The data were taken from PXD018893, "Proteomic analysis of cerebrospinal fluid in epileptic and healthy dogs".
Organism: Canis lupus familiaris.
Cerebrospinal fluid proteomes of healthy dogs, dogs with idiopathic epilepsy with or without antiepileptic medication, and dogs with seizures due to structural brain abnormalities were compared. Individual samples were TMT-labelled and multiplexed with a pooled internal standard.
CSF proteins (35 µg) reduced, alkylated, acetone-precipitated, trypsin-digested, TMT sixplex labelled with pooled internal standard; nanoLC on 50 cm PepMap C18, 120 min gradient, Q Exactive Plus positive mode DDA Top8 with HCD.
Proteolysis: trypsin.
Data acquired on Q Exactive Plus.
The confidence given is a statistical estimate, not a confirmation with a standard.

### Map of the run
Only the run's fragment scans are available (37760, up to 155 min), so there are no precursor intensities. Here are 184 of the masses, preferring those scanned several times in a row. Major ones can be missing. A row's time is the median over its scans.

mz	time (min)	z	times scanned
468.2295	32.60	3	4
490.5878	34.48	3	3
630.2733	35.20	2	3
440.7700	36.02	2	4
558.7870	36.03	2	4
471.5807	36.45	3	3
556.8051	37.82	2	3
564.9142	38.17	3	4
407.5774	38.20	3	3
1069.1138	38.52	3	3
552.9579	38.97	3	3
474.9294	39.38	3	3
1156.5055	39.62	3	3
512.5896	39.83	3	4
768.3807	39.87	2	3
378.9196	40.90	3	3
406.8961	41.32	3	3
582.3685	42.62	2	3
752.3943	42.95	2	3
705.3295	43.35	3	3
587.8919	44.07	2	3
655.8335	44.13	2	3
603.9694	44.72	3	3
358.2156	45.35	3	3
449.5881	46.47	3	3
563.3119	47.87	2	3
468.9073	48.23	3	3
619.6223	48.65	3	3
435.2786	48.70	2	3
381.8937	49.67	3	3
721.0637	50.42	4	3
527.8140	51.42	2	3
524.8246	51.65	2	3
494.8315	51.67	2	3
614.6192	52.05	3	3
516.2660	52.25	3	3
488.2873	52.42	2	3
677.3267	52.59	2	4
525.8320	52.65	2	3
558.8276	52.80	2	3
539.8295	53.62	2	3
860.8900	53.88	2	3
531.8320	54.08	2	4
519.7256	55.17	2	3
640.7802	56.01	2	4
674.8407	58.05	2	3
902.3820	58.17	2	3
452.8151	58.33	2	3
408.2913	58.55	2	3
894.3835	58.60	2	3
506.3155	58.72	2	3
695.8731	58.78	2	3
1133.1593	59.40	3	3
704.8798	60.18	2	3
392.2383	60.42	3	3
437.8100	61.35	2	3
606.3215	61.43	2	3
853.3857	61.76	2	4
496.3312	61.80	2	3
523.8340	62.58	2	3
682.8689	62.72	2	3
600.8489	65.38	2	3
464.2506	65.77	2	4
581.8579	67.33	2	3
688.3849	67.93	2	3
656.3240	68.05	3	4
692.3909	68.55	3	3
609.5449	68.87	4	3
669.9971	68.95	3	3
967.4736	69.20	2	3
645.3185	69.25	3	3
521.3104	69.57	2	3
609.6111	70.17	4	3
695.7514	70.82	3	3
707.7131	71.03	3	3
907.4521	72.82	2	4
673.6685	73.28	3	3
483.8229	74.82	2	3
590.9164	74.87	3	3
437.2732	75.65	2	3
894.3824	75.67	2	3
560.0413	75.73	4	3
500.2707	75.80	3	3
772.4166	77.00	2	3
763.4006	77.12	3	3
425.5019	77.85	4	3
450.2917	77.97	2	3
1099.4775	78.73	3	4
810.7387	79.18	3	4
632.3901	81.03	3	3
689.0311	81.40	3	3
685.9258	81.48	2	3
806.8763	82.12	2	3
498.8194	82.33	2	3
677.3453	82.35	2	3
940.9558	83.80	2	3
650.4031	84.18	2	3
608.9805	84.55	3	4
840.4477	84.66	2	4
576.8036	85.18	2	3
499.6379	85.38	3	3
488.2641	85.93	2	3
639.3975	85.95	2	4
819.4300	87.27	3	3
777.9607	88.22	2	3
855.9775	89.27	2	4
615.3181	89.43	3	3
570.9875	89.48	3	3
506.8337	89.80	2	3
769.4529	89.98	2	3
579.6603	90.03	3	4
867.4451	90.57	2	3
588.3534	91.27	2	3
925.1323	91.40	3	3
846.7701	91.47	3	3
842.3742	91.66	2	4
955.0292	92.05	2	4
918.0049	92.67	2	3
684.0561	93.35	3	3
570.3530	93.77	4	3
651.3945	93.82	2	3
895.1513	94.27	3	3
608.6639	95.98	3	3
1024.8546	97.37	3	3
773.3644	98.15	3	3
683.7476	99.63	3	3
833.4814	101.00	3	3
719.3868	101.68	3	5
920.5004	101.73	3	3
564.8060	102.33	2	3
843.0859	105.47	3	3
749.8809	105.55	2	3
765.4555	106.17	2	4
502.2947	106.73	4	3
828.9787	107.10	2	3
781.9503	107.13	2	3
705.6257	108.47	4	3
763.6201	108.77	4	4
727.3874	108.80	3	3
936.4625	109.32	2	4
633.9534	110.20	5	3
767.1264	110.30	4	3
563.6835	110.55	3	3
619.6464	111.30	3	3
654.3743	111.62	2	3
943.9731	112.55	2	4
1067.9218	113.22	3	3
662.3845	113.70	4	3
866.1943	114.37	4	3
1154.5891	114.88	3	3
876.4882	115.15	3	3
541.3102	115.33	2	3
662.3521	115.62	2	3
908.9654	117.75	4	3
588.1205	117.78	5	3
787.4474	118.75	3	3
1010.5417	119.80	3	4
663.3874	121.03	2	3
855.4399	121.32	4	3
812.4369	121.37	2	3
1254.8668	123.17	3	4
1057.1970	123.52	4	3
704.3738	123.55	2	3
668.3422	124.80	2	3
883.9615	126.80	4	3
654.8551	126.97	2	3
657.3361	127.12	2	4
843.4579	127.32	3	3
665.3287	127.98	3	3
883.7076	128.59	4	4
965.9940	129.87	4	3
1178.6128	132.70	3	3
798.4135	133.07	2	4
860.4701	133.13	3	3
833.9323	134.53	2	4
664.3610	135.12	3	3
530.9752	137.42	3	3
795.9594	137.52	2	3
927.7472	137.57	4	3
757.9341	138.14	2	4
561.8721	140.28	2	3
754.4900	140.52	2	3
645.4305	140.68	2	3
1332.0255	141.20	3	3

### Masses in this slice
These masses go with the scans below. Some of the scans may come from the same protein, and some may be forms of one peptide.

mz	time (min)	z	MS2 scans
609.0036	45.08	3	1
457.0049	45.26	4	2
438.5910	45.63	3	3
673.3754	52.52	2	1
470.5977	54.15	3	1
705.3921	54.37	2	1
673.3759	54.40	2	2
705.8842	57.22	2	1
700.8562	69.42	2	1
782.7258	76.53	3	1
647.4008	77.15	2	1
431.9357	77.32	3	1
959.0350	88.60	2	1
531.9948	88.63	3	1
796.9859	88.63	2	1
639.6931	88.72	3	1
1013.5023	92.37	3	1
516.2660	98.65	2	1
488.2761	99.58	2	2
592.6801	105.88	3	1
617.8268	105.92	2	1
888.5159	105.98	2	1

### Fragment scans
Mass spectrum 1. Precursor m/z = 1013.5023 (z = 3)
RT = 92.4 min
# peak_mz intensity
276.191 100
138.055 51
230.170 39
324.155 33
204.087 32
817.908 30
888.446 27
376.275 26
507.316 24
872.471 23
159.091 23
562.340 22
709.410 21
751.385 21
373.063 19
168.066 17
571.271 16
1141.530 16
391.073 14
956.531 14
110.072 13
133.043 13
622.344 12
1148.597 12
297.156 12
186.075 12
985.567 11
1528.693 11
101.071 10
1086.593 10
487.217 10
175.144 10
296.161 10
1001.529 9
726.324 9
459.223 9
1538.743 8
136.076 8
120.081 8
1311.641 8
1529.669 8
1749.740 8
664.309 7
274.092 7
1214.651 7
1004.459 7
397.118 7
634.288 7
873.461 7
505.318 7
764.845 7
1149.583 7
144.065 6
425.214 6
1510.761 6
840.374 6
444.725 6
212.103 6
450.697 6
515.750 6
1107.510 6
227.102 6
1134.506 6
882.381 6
Peak identities:
ion	m/z
intact tag	230.170
y1	376.275
y5	872.471
immonium W	159.091
y3	562.340
y4	709.410
b8^2+	571.271
b8	1141.530
immonium H	110.072
int(PAQ)	297.156
y6	985.567
b11	1528.693
immonium Q	101.071
y7	1086.593
b4	726.324
immonium Y	136.076
immonium F	120.081
b9^2+	664.309
y8	1214.651
y2	505.318
b11^2+	764.845
int(PAQQ)	425.214
b13-NH3^2+	840.374
b6^2+	450.697
b6-H2O	882.381
Peptide call: [TMT6plex]-DHEDSSLQWSNPAQQTLYFGEK[TMT6plex]
Conf.: 0.99
Next best: -

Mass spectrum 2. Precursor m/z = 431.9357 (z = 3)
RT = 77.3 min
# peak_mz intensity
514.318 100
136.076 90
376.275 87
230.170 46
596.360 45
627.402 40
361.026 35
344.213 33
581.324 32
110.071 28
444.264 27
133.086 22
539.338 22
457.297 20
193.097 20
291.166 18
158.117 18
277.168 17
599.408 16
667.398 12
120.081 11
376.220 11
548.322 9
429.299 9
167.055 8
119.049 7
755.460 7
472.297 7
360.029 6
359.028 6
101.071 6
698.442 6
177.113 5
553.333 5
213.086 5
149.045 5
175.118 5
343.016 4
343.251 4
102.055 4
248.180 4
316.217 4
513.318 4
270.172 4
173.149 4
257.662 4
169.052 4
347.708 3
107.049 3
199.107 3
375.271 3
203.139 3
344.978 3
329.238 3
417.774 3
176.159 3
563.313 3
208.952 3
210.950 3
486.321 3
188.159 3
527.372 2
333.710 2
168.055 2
Peak identities:
ion	m/z
b3	514.318
immonium Y	136.076
y1	376.275
intact tag	230.170
y3	596.360
b4	627.402
b1	344.213
y2	539.338
b2	457.297
a4	599.408
y4	667.398
a2	429.299
b6	755.460
b5	698.442
a1	316.217
y2^2+	270.172
a3	486.321
Peptide call: [TMT6plex]-NLGLAGYK[TMT6plex]
Conf.: 0.99
Next best: -

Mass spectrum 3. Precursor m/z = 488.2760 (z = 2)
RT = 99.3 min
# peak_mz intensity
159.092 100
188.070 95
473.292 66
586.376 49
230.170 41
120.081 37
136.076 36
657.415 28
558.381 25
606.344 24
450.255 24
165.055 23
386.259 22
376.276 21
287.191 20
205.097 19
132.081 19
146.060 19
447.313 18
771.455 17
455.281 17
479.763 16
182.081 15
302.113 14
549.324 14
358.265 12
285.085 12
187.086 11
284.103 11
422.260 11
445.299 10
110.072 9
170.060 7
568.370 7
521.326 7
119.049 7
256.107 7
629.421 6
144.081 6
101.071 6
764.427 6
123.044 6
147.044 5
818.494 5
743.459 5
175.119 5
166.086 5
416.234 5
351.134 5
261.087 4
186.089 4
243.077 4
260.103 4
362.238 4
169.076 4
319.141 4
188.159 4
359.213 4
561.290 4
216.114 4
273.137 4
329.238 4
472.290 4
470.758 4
Peak identities:
ion	m/z
immonium W	159.092
b3	473.292
b4	586.376
intact tag	230.170
b5	657.415
a4	558.381
b2	386.259
b1	287.191
y1	205.097
b6	771.455
b3-H2O	455.281
parent-NH3^2+	479.763
y2-NH3	302.113
a2	358.265
y1-H2O	187.086
a3	445.299
b4-H2O	568.370
a5	629.421
a6	743.459
y2	319.141
Peptide call: [TMT6plex]-GVSLANW
Conf.: 0.99
Next best: -

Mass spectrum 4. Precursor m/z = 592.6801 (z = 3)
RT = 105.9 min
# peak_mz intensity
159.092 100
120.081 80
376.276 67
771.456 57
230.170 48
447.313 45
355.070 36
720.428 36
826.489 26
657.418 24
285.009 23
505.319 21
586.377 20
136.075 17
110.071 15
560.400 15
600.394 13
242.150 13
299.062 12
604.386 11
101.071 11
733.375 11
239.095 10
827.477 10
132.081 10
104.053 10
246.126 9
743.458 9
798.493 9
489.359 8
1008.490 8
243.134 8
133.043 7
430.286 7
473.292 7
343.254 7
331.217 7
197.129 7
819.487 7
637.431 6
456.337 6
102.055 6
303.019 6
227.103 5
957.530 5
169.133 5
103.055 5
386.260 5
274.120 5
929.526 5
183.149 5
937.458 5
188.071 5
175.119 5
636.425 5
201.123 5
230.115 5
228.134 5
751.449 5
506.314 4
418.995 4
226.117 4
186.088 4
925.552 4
Against scan 3, this peptide measures about 800.48 Da heavier. Recurring here: scan 3's b2, b3, b4, b5 and b6.
Peak identities:
ion	m/z
immonium W	159.092
y1	376.276
b6	771.456
intact tag	230.170
y2	447.313
y4	720.428
b5	657.418
b4	586.377
y3	560.400
int(C[Carbamidomethyl]L-CO)	246.126
a6	743.458
immonium C(cam)	133.043
y2-NH3	430.286
b3	473.292
b7	957.530
b2	386.260
int(C[Carbamidomethyl]L)	274.120
int(SL)	201.123
int(AN)	186.088
Peptide call: [TMT6plex]-GVSLANWVC[Carbamidomethyl]LAK[TMT6plex]
Conf.: 0.99
Next best: -

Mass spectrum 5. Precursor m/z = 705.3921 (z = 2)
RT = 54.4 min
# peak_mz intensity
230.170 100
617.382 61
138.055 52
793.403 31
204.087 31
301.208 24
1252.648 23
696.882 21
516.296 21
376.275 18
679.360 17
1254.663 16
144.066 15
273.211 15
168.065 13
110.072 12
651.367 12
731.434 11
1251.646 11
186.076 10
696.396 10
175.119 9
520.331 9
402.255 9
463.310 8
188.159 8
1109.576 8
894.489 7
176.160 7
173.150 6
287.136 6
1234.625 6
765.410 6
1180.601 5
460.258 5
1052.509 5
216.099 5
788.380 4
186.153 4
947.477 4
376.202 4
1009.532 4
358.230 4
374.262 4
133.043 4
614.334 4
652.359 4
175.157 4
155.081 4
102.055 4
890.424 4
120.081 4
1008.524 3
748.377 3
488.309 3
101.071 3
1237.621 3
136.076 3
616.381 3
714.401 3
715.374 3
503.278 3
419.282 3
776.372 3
Peak identities:
ion	m/z
intact tag	230.170
y4	617.382
b5	793.403
b1	301.208
parent-NH3^2+	696.882
b3	516.296
y1	376.275
b4	679.360
a1	273.211
a4	651.367
y3	520.331
b2	402.255
y2	463.310
y8	1109.576
y6	894.489
a5	765.410
int(TN)	216.099
b7	947.477
y7 M+1	1009.532
a2	374.262
int(PG)	155.081
y7	1008.524
immonium Y	136.076
y5-NH3	714.401
b5-NH3	776.372
Peptide call: [TMT6plex]-ATNYNPGSK[TMT6plex]
Conf.: 0.99
Next best: -

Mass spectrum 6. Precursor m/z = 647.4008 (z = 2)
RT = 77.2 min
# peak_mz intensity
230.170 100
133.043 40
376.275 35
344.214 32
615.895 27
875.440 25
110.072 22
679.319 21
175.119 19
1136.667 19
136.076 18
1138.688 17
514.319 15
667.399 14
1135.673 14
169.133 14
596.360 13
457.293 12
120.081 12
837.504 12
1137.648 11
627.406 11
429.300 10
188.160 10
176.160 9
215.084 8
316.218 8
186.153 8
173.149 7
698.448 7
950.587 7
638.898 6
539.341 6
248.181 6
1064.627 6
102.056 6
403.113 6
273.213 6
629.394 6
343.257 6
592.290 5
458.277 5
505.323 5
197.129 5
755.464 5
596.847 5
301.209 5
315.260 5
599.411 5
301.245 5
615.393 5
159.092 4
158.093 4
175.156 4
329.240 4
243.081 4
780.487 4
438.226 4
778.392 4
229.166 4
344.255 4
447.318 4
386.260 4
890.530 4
Same neutral mass as scan 2, at another charge and at about the same time. The peaks in common include scan 2's b3, b4, b5, b6, y1, y2, y3 and y4.
Peak identities:
ion	m/z
intact tag	230.170
y1	376.275
b1	344.214
immonium Y	136.076
b3	514.319
y4	667.399
y3	596.360
b2	457.293
y6	837.504
b4	627.406
a2	429.300
a1	316.218
b5	698.448
y7	950.587
y2	539.341
b6	755.464
a4	599.411
y5	780.487
Peptide call: [TMT6plex]-NLGLAGYK[TMT6plex]
Conf.: 0.99
Next best: -

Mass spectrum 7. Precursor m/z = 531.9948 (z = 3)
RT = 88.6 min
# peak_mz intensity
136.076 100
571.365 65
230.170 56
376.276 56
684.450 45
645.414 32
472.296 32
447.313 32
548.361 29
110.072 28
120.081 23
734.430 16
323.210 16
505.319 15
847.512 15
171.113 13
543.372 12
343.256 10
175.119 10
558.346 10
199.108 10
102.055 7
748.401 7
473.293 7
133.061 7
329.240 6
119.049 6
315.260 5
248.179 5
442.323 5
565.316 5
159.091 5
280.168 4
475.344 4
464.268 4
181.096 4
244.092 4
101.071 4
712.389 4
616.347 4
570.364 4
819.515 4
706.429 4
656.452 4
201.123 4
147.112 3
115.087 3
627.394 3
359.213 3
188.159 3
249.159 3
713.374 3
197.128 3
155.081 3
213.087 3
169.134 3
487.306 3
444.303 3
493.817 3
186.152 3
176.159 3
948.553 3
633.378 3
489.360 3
Peak identities:
ion	m/z
immonium Y	136.076
b3	571.365
intact tag	230.170
y1	376.276
b4	684.450
y4	645.414
b2	472.296
y2	447.313
y3	548.361
y4^2+	323.210
b5	847.512
int(TP-CO)	171.113
a3	543.372
b1	343.256
int(TP)	199.108
immonium E	102.055
a1	315.260
int(TP-H2O)	181.096
a5	819.515
a4	656.452
a2	444.303
b6	948.553
Peptide call: [TMT6plex]-IEVLYTPTAK[TMT6plex] with an M+1 precursor
Conf.: 0.99
Next best: -

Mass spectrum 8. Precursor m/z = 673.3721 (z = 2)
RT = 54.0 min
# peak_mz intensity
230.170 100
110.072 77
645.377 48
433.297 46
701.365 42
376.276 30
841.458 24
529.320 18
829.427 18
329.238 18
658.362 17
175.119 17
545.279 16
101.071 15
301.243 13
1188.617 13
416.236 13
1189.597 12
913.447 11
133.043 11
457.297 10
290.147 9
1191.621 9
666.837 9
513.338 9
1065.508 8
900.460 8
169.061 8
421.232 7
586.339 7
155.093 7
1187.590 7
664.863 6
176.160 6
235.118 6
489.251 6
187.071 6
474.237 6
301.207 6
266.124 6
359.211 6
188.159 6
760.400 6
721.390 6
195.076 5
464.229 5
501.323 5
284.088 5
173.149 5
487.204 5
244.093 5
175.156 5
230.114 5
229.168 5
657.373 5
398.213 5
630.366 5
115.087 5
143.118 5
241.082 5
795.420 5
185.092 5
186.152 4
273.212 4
Peak identities:
ion	m/z
intact tag	230.170
y4	645.377
y2	433.297
b4	701.365
y1	376.276
b1	329.238
immonium Q	101.071
a1	301.243
b6	913.447
b2	457.297
b3	586.339
parent-NH3^2+	664.863
y5	760.400
Peptide call: [TMT6plex]-VQEDPN[Deamidated]GK[TMT6plex]
Conf.: 0.99
Next best: -

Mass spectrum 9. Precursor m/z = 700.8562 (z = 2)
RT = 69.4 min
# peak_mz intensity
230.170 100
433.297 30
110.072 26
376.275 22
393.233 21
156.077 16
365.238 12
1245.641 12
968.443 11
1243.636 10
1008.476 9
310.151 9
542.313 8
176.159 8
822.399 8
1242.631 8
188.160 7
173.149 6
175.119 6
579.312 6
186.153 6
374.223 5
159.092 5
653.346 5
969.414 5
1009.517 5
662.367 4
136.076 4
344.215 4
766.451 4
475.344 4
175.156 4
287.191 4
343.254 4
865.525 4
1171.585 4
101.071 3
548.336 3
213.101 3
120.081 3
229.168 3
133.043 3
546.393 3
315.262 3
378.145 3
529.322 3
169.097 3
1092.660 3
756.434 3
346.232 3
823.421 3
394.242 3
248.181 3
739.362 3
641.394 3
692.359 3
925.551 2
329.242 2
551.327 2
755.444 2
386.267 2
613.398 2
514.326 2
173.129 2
Peak identities:
ion	m/z
intact tag	230.170
y2	433.297
y1	376.275
b1	393.233
a1	365.238
y6	1008.476
y5	822.399
b2	579.312
immonium W	159.092
y4	662.367
immonium Y	136.076
immonium C(cam)	133.043
Peptide call: [TMT6plex]-YWC[Carbamidomethyl]NDGK[TMT6plex]
Conf.: 0.75
Next best: -

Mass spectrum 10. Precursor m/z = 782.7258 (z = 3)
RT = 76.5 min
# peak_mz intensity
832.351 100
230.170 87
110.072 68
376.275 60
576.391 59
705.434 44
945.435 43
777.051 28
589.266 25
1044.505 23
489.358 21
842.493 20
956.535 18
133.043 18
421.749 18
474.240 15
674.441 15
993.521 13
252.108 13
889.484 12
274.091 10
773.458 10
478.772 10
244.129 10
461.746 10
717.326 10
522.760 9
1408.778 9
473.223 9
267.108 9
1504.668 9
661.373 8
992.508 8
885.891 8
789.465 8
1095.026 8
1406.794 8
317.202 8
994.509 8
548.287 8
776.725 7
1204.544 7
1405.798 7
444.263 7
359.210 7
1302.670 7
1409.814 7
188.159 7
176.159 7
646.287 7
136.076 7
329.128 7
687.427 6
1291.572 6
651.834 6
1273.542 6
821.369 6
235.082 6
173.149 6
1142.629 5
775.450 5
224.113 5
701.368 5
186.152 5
Peak identities:
ion	m/z
b6	832.351
intact tag	230.170
immonium H	110.072
y1	376.275
y3	576.391
y4	705.434
b7	945.435
parent-NH3^3+	777.051
b3	589.266
b8	1044.505
y2	489.358
y5	842.493
y6	956.535
immonium C(cam)	133.043
y5^2+	421.749
b2	474.240
int(NH)	252.108
y6^2+	478.772
b5	717.326
int(HE)	267.108
b12	1504.668
b14^2+	885.891
parent-H2O^3+	776.725
b9	1204.544
b1	359.210
y9	1302.670
b4	646.287
y4-H2O	687.427
b10	1291.572
y9^2+	651.834
b10-H2O	1273.542
b13^2+	821.369
y8	1142.629
int(NH-CO)	224.113
y10^2+	701.368
Peptide call: [TMT6plex]-EDDGADIVC[Carbamidomethyl]SVNHESLK[TMT6plex]
Conf.: 0.99
Next best: -

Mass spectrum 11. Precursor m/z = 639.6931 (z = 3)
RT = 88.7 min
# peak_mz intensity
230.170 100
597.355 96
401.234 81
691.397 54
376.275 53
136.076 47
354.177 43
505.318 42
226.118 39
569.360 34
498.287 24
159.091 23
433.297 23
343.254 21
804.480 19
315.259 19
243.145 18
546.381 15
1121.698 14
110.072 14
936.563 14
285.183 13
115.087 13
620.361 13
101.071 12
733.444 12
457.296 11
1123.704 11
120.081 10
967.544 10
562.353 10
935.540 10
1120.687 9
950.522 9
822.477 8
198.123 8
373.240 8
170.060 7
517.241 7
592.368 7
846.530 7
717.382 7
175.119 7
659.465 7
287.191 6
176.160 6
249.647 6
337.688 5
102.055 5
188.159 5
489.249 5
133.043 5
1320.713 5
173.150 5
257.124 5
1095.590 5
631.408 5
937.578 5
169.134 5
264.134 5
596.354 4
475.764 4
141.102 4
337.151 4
Peak identities:
ion	m/z
intact tag	230.170
b4	597.355
b2	401.234
y3	691.397
y1	376.275
immonium Y	136.076
int(PQQ)	354.177
y2	505.318
int(PQ)	226.118
a4	569.360
b3	498.287
immonium W	159.091
y4	804.480
immonium Q	101.071
y5	967.544
b7	950.522
int(PQ-CO)	198.123
a2	373.240
int(PQQY)	517.241
b1	287.191
y3-NH3^2+	337.688
immonium E	102.055
y8	1320.713
int(QQ)	257.124
y5-NH3^2+	475.764
Peptide call: [TMT6plex]-GNPVPQQYLWEK[TMT6plex]
Conf.: 0.99
Next best: -

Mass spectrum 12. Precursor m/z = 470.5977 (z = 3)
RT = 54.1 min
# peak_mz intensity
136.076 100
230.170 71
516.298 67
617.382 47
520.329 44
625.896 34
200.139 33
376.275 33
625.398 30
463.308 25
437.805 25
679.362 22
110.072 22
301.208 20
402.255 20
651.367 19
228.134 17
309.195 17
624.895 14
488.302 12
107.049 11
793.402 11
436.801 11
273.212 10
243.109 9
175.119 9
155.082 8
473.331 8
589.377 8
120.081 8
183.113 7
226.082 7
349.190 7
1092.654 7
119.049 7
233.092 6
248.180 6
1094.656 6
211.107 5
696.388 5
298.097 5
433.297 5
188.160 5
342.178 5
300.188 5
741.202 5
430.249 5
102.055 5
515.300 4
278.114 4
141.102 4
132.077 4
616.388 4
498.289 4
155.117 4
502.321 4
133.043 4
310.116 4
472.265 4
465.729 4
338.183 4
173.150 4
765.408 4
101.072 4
The same neutral mass as scan 5, at another charge and at about the same time. The peaks in common include that scan's b2, b3, b4, b5, y1, y2, y3 and y4.
Peak identities:
ion	m/z
immonium Y	136.076
intact tag	230.170
b3	516.298
y4	617.382
y3	520.329
y1	376.275
y2	463.308
b4	679.362
b1	301.208
b2	402.255
a4	651.367
y4^2+	309.195
a3	488.302
b5	793.402
a1	273.212
int(PG)	155.082
y4-H2O^2+	300.188
int(NY)	278.114
b3-H2O	498.289
y3-H2O	502.321
a5	765.408
Peptide call: [TMT6plex]-ATNYNPGSK[TMT6plex]
Conf.: 0.99
Next best: -

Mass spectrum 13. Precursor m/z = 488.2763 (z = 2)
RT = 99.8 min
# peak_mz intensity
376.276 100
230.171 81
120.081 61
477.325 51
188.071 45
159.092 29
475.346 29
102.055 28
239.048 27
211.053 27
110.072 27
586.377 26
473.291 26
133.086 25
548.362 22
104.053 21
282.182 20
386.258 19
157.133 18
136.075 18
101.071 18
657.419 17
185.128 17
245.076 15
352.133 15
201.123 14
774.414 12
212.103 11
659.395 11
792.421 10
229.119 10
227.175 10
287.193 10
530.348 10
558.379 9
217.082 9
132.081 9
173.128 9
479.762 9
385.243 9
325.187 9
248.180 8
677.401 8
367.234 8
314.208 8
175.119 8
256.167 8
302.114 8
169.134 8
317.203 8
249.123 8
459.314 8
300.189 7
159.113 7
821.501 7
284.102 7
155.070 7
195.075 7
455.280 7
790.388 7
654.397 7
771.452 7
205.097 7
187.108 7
The same precursor as scan 3. Recurring here: scan 3's b1, b2, b3, b4, b5, b6 and y1.
Peak identities:
ion	m/z
intact tag	230.171
immonium W	159.092
b4	586.377
b3	473.291
b2	386.258
b5	657.419
b1	287.193
a4	558.379
parent-NH3^2+	479.762
y2-NH3	302.114
b3-H2O	455.280
b6	771.452
y1	205.097
Peptide call: [TMT6plex]-GVSLANW
Conf.: 0.75
Next best: -

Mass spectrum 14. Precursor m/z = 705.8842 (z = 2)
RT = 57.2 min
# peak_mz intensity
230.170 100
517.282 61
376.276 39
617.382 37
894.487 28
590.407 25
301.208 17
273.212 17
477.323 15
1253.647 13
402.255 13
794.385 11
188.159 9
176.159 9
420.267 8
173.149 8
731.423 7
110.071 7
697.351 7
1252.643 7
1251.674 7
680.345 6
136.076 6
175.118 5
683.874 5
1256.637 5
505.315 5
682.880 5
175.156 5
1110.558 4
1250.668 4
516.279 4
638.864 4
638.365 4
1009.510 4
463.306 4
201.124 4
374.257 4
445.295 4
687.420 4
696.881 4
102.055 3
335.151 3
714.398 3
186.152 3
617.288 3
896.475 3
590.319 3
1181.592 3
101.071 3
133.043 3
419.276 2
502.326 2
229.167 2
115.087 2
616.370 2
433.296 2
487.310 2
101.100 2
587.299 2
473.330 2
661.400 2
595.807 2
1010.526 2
Against scan 12, the neutral mass is about 0.98 Da heavier. Shared peaks include that scan's b1, b2, y1, y2 and y4. Shifted by that mass: that scan's b3 to 517.282, b4 to 680.345, b5 to 794.385.
Peak identities:
ion	m/z
intact tag	230.170
b3	517.282
y1	376.276
y4	617.382
y6	894.487
b1	301.208
a1	273.212
b2	402.255
b5	794.385
y5	731.423
b4	680.345
immonium Y	136.076
y8	1110.558
y7	1009.510
y2	463.306
a2	374.257
y2-H2O	445.295
parent-H2O^2+	696.881
y5-NH3	714.398
Peptide call: [TMT6plex]-ATN[Deamidated]YNPGSK[TMT6plex]
Conf.: 0.99
Next best: -

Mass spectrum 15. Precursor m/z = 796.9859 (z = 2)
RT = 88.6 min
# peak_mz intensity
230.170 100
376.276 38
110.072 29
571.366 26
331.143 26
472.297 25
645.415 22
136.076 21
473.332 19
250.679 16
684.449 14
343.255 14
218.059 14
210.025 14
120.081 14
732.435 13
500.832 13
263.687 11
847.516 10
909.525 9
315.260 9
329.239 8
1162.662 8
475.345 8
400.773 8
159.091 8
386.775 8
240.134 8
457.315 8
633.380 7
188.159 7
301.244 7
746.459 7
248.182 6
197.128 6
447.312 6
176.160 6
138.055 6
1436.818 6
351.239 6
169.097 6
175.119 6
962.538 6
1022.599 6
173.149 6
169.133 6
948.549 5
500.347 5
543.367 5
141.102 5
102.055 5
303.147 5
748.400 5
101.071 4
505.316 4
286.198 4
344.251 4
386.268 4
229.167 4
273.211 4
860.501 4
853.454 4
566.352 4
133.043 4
Peak identities:
ion	m/z
intact tag	230.170
y1	376.276
b3	571.366
b2	472.297
y4	645.415
immonium Y	136.076
b4	684.449
b1	343.255
b5	847.516
y6	909.525
a1	315.260
y5	746.459
y2	447.312
y7	1022.599
b6	948.549
a3	543.367
immonium E	102.055
Peptide call: [TMT6plex]-IEVLYTPTAK[TMT6plex]
Conf.: 0.99
Next best: -

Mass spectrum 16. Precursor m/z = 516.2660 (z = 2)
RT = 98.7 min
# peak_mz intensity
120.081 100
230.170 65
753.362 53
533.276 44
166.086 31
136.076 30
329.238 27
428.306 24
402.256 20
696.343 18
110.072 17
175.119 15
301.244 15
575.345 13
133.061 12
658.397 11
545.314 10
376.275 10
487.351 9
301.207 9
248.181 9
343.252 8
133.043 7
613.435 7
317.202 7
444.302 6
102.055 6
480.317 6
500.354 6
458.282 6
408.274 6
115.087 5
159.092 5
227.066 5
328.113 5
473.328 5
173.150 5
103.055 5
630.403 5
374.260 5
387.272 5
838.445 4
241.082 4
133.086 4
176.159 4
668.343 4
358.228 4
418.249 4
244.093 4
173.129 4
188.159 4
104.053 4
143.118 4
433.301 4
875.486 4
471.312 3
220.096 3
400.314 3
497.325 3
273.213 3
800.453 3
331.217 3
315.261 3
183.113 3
Peak identities:
ion	m/z
immonium F	120.081
intact tag	230.170
b5	753.362
b3	533.276
y1	166.086
immonium Y	136.076
b4	696.343
b1	317.202
a4	668.343
b2	418.249
Peptide call: [TMT6plex]-STDYGIF
Conf.: 0.95
Next best: -

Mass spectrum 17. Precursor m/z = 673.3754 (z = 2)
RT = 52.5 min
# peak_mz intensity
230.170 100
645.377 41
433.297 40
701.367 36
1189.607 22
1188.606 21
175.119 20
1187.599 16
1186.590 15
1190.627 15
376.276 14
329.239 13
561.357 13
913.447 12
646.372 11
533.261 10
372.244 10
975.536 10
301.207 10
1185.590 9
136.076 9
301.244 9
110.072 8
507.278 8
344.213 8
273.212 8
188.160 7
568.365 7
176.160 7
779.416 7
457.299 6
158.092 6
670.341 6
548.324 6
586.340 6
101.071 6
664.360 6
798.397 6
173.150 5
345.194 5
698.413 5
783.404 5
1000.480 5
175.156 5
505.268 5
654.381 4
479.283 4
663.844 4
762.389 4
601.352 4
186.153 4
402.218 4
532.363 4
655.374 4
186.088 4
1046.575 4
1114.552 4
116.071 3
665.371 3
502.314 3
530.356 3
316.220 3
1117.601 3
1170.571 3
Same precursor as scan 8, but 2 min earlier. Shared peaks include that scan's b1, b2, b3, b4, b6, y1, y2 and y4.
Peak identities:
ion	m/z
intact tag	230.170
y4	645.377
y2	433.297
b4	701.367
y1	376.276
b1	329.239
b6	913.447
a1	301.244
b2	457.299
y3	548.324
b3	586.340
immonium Q	101.071
y7-NH3	1000.480
Peptide call: [TMT6plex]-VQEDPN[Deamidated]GK[TMT6plex]
Conf.: 0.90
Next best: -

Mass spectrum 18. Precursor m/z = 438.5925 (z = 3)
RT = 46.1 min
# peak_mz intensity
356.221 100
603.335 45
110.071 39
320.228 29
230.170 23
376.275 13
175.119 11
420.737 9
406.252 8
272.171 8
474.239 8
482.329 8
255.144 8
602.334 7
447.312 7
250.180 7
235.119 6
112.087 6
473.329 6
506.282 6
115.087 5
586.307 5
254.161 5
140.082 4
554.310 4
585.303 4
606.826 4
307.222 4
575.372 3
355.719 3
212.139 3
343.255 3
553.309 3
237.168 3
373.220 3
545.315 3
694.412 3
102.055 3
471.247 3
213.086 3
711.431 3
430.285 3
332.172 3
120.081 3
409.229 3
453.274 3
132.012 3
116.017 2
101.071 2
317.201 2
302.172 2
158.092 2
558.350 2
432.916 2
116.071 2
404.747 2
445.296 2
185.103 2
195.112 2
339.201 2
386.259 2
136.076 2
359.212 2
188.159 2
Peak identities:
ion	m/z
b4^2+	356.221
y5	603.335
immonium H	110.071
intact tag	230.170
y1	175.119
y2	272.171
b2-NH3	482.329
y2-NH3	255.144
b2^2+	250.180
int(PH)	235.119
immonium R-NH3	112.087
y4	506.282
y5-NH3	586.307
y2-H2O	254.161
b1	343.255
b4-NH3	694.412
int(PD)	213.086
b4	711.431
int(PPH)	332.172
y3	409.229
b6^2+	453.274
y5^2+	302.172
y1-NH3	158.092
parent-NH3^3+	432.916
b5^2+	404.747
int(PP)	195.112
Peptide call: [TMT6plex]-IRPDPPHPR
Conf.: 0.99
Next best: -

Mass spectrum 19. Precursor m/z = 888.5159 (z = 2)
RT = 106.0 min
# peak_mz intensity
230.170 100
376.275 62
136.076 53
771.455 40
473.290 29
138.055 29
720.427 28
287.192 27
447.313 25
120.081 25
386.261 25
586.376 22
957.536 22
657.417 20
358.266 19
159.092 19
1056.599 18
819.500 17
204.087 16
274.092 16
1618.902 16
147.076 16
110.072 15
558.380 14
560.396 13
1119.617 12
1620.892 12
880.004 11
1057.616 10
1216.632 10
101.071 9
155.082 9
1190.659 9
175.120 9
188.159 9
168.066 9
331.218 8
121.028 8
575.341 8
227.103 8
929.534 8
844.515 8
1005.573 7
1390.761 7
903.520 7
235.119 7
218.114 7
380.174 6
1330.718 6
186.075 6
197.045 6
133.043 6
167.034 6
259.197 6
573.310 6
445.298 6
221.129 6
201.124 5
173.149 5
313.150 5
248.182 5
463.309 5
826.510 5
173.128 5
Same neutral mass as scan 4, at another charge and at about the same time. The peaks in common include scan 4's b4, b5, b6, b7, y1, y2, y3 and y4.
Peak identities:
ion	m/z
intact tag	230.170
y1	376.275
b6	771.455
b3	473.290
y4	720.427
b1	287.192
y2	447.313
b2	386.261
b4	586.376
b7	957.536
b5	657.417
a2	358.266
immonium W	159.092
b8	1056.599
y5	819.500
a4	558.380
y3	560.396
y7	1119.617
parent-NH3^2+	880.004
b9	1216.632
y8	1190.659
a7	929.534
y6	1005.573
y10	1390.761
immonium C(cam)	133.043
a1	259.197
a3	445.298
int(SL)	201.124
int(SL-CO)	173.128
Peptide call: [TMT6plex]-GVSLANWVC[Carbamidomethyl]LAK[TMT6plex]
Conf.: 0.99
Next best: -

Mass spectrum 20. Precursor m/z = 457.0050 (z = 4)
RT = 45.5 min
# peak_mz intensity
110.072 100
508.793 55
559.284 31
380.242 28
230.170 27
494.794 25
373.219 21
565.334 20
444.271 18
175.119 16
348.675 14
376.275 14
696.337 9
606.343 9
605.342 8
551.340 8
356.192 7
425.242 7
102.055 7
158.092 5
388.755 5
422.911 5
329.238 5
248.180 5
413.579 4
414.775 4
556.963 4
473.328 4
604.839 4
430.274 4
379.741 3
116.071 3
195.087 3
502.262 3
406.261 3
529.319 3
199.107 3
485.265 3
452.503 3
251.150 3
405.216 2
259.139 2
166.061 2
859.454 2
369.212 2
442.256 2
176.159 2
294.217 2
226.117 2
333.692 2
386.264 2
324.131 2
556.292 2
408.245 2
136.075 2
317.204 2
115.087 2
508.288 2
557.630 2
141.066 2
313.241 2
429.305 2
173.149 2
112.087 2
Peak identities:
ion	m/z
immonium H	110.072
b5^2+	508.793
y5	559.284
b3^2+	380.242
intact tag	230.170
y3	373.219
b6^2+	565.334
b4^2+	444.271
y1	175.119
y6^2+	348.675
y6	696.337
y3-NH3	356.192
immonium E	102.055
y1-NH3	158.092
b7^3+	422.911
int(HG)	195.087
y4	502.262
int(PT)	199.107
parent-H2O^4+	452.503
int(LH)	251.150
y7^2+	405.216
y2-NH3	259.139
b1^2+	294.217
int(HGE)	324.131
immonium R-NH3	112.087
Peptide call: [TMT6plex]-K[TMT6plex]GDQELHGEPTR
Conf.: 0.99
Next best: -

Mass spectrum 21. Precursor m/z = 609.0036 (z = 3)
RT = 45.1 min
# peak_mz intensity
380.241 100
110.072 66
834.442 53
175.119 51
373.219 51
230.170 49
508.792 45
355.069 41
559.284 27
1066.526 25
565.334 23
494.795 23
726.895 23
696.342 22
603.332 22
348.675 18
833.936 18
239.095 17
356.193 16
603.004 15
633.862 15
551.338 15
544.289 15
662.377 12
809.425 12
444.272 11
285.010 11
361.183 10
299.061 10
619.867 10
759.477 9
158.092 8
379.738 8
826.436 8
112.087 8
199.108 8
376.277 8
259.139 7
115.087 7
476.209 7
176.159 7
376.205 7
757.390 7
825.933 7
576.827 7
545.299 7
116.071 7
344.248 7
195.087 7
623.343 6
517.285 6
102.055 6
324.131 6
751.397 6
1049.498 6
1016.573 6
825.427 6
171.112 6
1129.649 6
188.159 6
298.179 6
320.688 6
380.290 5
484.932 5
Same neutral mass as scan 20, at another charge and at about the same time. Recurring here: that scan's b4^2+, b5^2+, b6^2+, y1, y3, y5, y6 and y6^2+.
Peak identities:
ion	m/z
b3^2+	380.241
immonium H	110.072
y1	175.119
y3	373.219
intact tag	230.170
b5^2+	508.792
y5	559.284
y9	1066.526
b6^2+	565.334
b9^2+	726.895
y6	696.342
parent-NH3^3+	603.332
y6^2+	348.675
y3-NH3	356.193
parent-H2O^3+	603.004
b7^2+	633.862
b8^2+	662.377
y7	809.425
b4^2+	444.272
b3	759.477
y1-NH3	158.092
immonium R-NH3	112.087
int(PT)	199.108
y2-NH3	259.139
int(HG)	195.087
immonium E	102.055
int(HGE)	324.131
y9-NH3	1049.498
b5	1016.573
int(PT-CO)	171.112
Peptide call: [TMT6plex]-K[TMT6plex]GDQELHGEPTR
Conf.: 0.99
Next best: -

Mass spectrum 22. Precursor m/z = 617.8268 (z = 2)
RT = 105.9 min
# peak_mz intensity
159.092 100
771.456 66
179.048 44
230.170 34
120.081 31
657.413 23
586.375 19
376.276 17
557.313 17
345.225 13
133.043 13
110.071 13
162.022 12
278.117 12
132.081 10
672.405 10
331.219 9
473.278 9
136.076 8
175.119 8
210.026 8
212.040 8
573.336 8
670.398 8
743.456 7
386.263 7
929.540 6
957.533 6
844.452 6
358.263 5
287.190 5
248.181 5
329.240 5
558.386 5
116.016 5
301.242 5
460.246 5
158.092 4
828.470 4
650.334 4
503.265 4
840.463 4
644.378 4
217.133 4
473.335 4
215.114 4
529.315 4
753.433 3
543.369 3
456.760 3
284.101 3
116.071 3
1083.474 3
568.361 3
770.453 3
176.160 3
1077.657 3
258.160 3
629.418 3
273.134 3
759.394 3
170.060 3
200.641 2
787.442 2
Compared with scan 3, this peptide measures about 259.10 Da heavier. The peaks in common include scan 3's b1, b2, b4, b5 and b6.
Peak identities:
ion	m/z
immonium W	159.092
b6	771.456
y1	179.048
intact tag	230.170
b5	657.413
b4	586.375
immonium C(cam)	133.043
y2	278.117
a6	743.456
b2	386.263
a7	929.540
b7	957.533
a2	358.263
b1	287.190
b4-H2O	568.361
a5	629.418
Peptide call: [TMT6plex]-GVSLANWVC[Carbamidomethyl]
Conf.: 0.99
Next best: -

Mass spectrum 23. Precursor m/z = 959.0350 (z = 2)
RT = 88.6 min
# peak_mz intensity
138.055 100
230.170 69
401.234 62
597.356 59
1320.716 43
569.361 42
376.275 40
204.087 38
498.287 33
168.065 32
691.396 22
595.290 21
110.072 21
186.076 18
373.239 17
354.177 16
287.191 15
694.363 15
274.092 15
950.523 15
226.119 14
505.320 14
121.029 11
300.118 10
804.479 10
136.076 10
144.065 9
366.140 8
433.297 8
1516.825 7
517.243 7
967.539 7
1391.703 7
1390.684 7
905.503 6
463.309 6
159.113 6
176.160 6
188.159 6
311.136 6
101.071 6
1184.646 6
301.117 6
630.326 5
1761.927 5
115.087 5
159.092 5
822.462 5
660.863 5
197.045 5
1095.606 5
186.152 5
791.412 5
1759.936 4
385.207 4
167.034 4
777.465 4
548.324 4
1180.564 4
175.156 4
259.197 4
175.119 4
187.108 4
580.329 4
Same neutral mass as scan 11, in a different charge state and at about the same time. The peaks in common include scan 11's b4, b7, y1, y2, y3, y4, y5 and y8.
Peak identities:
ion	m/z
intact tag	230.170
b2	401.234
b4	597.356
y8	1320.716
a4	569.361
y1	376.275
b3	498.287
y3	691.396
a2	373.239
int(PQQ)	354.177
b1	287.191
b7	950.523
y2	505.320
y4	804.479
immonium Y	136.076
y10	1516.825
int(PQQY)	517.243
y5	967.539
immonium Q	101.071
int(PQQYL)	630.326
immonium W	159.092
b6	822.462
y8^2+	660.863
y6	1095.606
a1	259.197
b4-NH3	580.329
Peptide call: [TMT6plex]-GNPVPQQYLWEK[TMT6plex]
Conf.: 0.99
Next best: -

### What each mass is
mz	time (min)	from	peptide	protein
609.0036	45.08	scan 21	[TMT6plex]-K[TMT6plex]GDQELHGEPTR	CADM3
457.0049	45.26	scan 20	[TMT6plex]-K[TMT6plex]GDQELHGEPTR	CADM3
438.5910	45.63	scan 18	[TMT6plex]-IRPDPPHPR	CADM3
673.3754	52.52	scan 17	[TMT6plex]-VQEDPN[Deamidated]GK[TMT6plex]	CADM3
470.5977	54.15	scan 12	[TMT6plex]-ATNYNPGSK[TMT6plex]	Lysozyme C, spleen isozyme (P81709)
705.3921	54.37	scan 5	[TMT6plex]-ATNYNPGSK[TMT6plex]	Lysozyme C, spleen isozyme (P81709)
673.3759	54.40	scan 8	[TMT6plex]-VQEDPN[Deamidated]GK[TMT6plex]	CADM3
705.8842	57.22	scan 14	[TMT6plex]-ATN[Deamidated]YNPGSK[TMT6plex]	Lysozyme C, spleen isozyme (P81709)
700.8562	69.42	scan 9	[TMT6plex]-YWC[Carbamidomethyl]NDGK[TMT6plex] (uncertain)	Lysozyme C, spleen isozyme (P81709), if the peptide is right
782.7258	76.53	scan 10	[TMT6plex]-EDDGADIVC[Carbamidomethyl]SVNHESLK[TMT6plex]	CADM3
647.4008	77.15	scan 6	[TMT6plex]-NLGLAGYK[TMT6plex]	Lysozyme C, spleen isozyme (P81709)
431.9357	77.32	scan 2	[TMT6plex]-NLGLAGYK[TMT6plex]	Lysozyme C, spleen isozyme (P81709)
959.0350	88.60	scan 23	[TMT6plex]-GNPVPQQYLWEK[TMT6plex]	CADM3
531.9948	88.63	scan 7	[TMT6plex]-IEVLYTPTAK[TMT6plex] with an M+1 precursor	CADM3
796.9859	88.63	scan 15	[TMT6plex]-IEVLYTPTAK[TMT6plex]	CADM3
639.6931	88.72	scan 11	[TMT6plex]-GNPVPQQYLWEK[TMT6plex]	CADM3
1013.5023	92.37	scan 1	[TMT6plex]-DHEDSSLQWSNPAQQTLYFGEK[TMT6plex]	CADM3
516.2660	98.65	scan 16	[TMT6plex]-STDYGIF	Lysozyme C, spleen isozyme (P81709)
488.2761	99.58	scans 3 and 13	[TMT6plex]-GVSLANW	Lysozyme C, spleen isozyme (P81709)
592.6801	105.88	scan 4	[TMT6plex]-GVSLANWVC[Carbamidomethyl]LAK[TMT6plex]	Lysozyme C, spleen isozyme (P81709)
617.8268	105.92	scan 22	[TMT6plex]-GVSLANWVC[Carbamidomethyl]	Lysozyme C, spleen isozyme (P81709)
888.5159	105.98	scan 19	[TMT6plex]-GVSLANWVC[Carbamidomethyl]LAK[TMT6plex]	Lysozyme C, spleen isozyme (P81709)

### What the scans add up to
- Scans 1, 7, 8, 10, 11, 15, 17, 18, 20, 21 and 23: 7 peptides of Cell adhesion molecule 3 (CADM3, A0A8C0NBW8). These scans cover residues 65-86, 178-197, 212-228, 238-256 and 269-280 of its 598 residues.
- Scans 2, 3, 4, 5, 6, 12, 14, 16, 19 and 22: 6 peptides of Lysozyme C, spleen isozyme (P81709). These scans cover residues 14-33 and 42-57 of its 130 residues. Scans 9 and 13 may belong here too.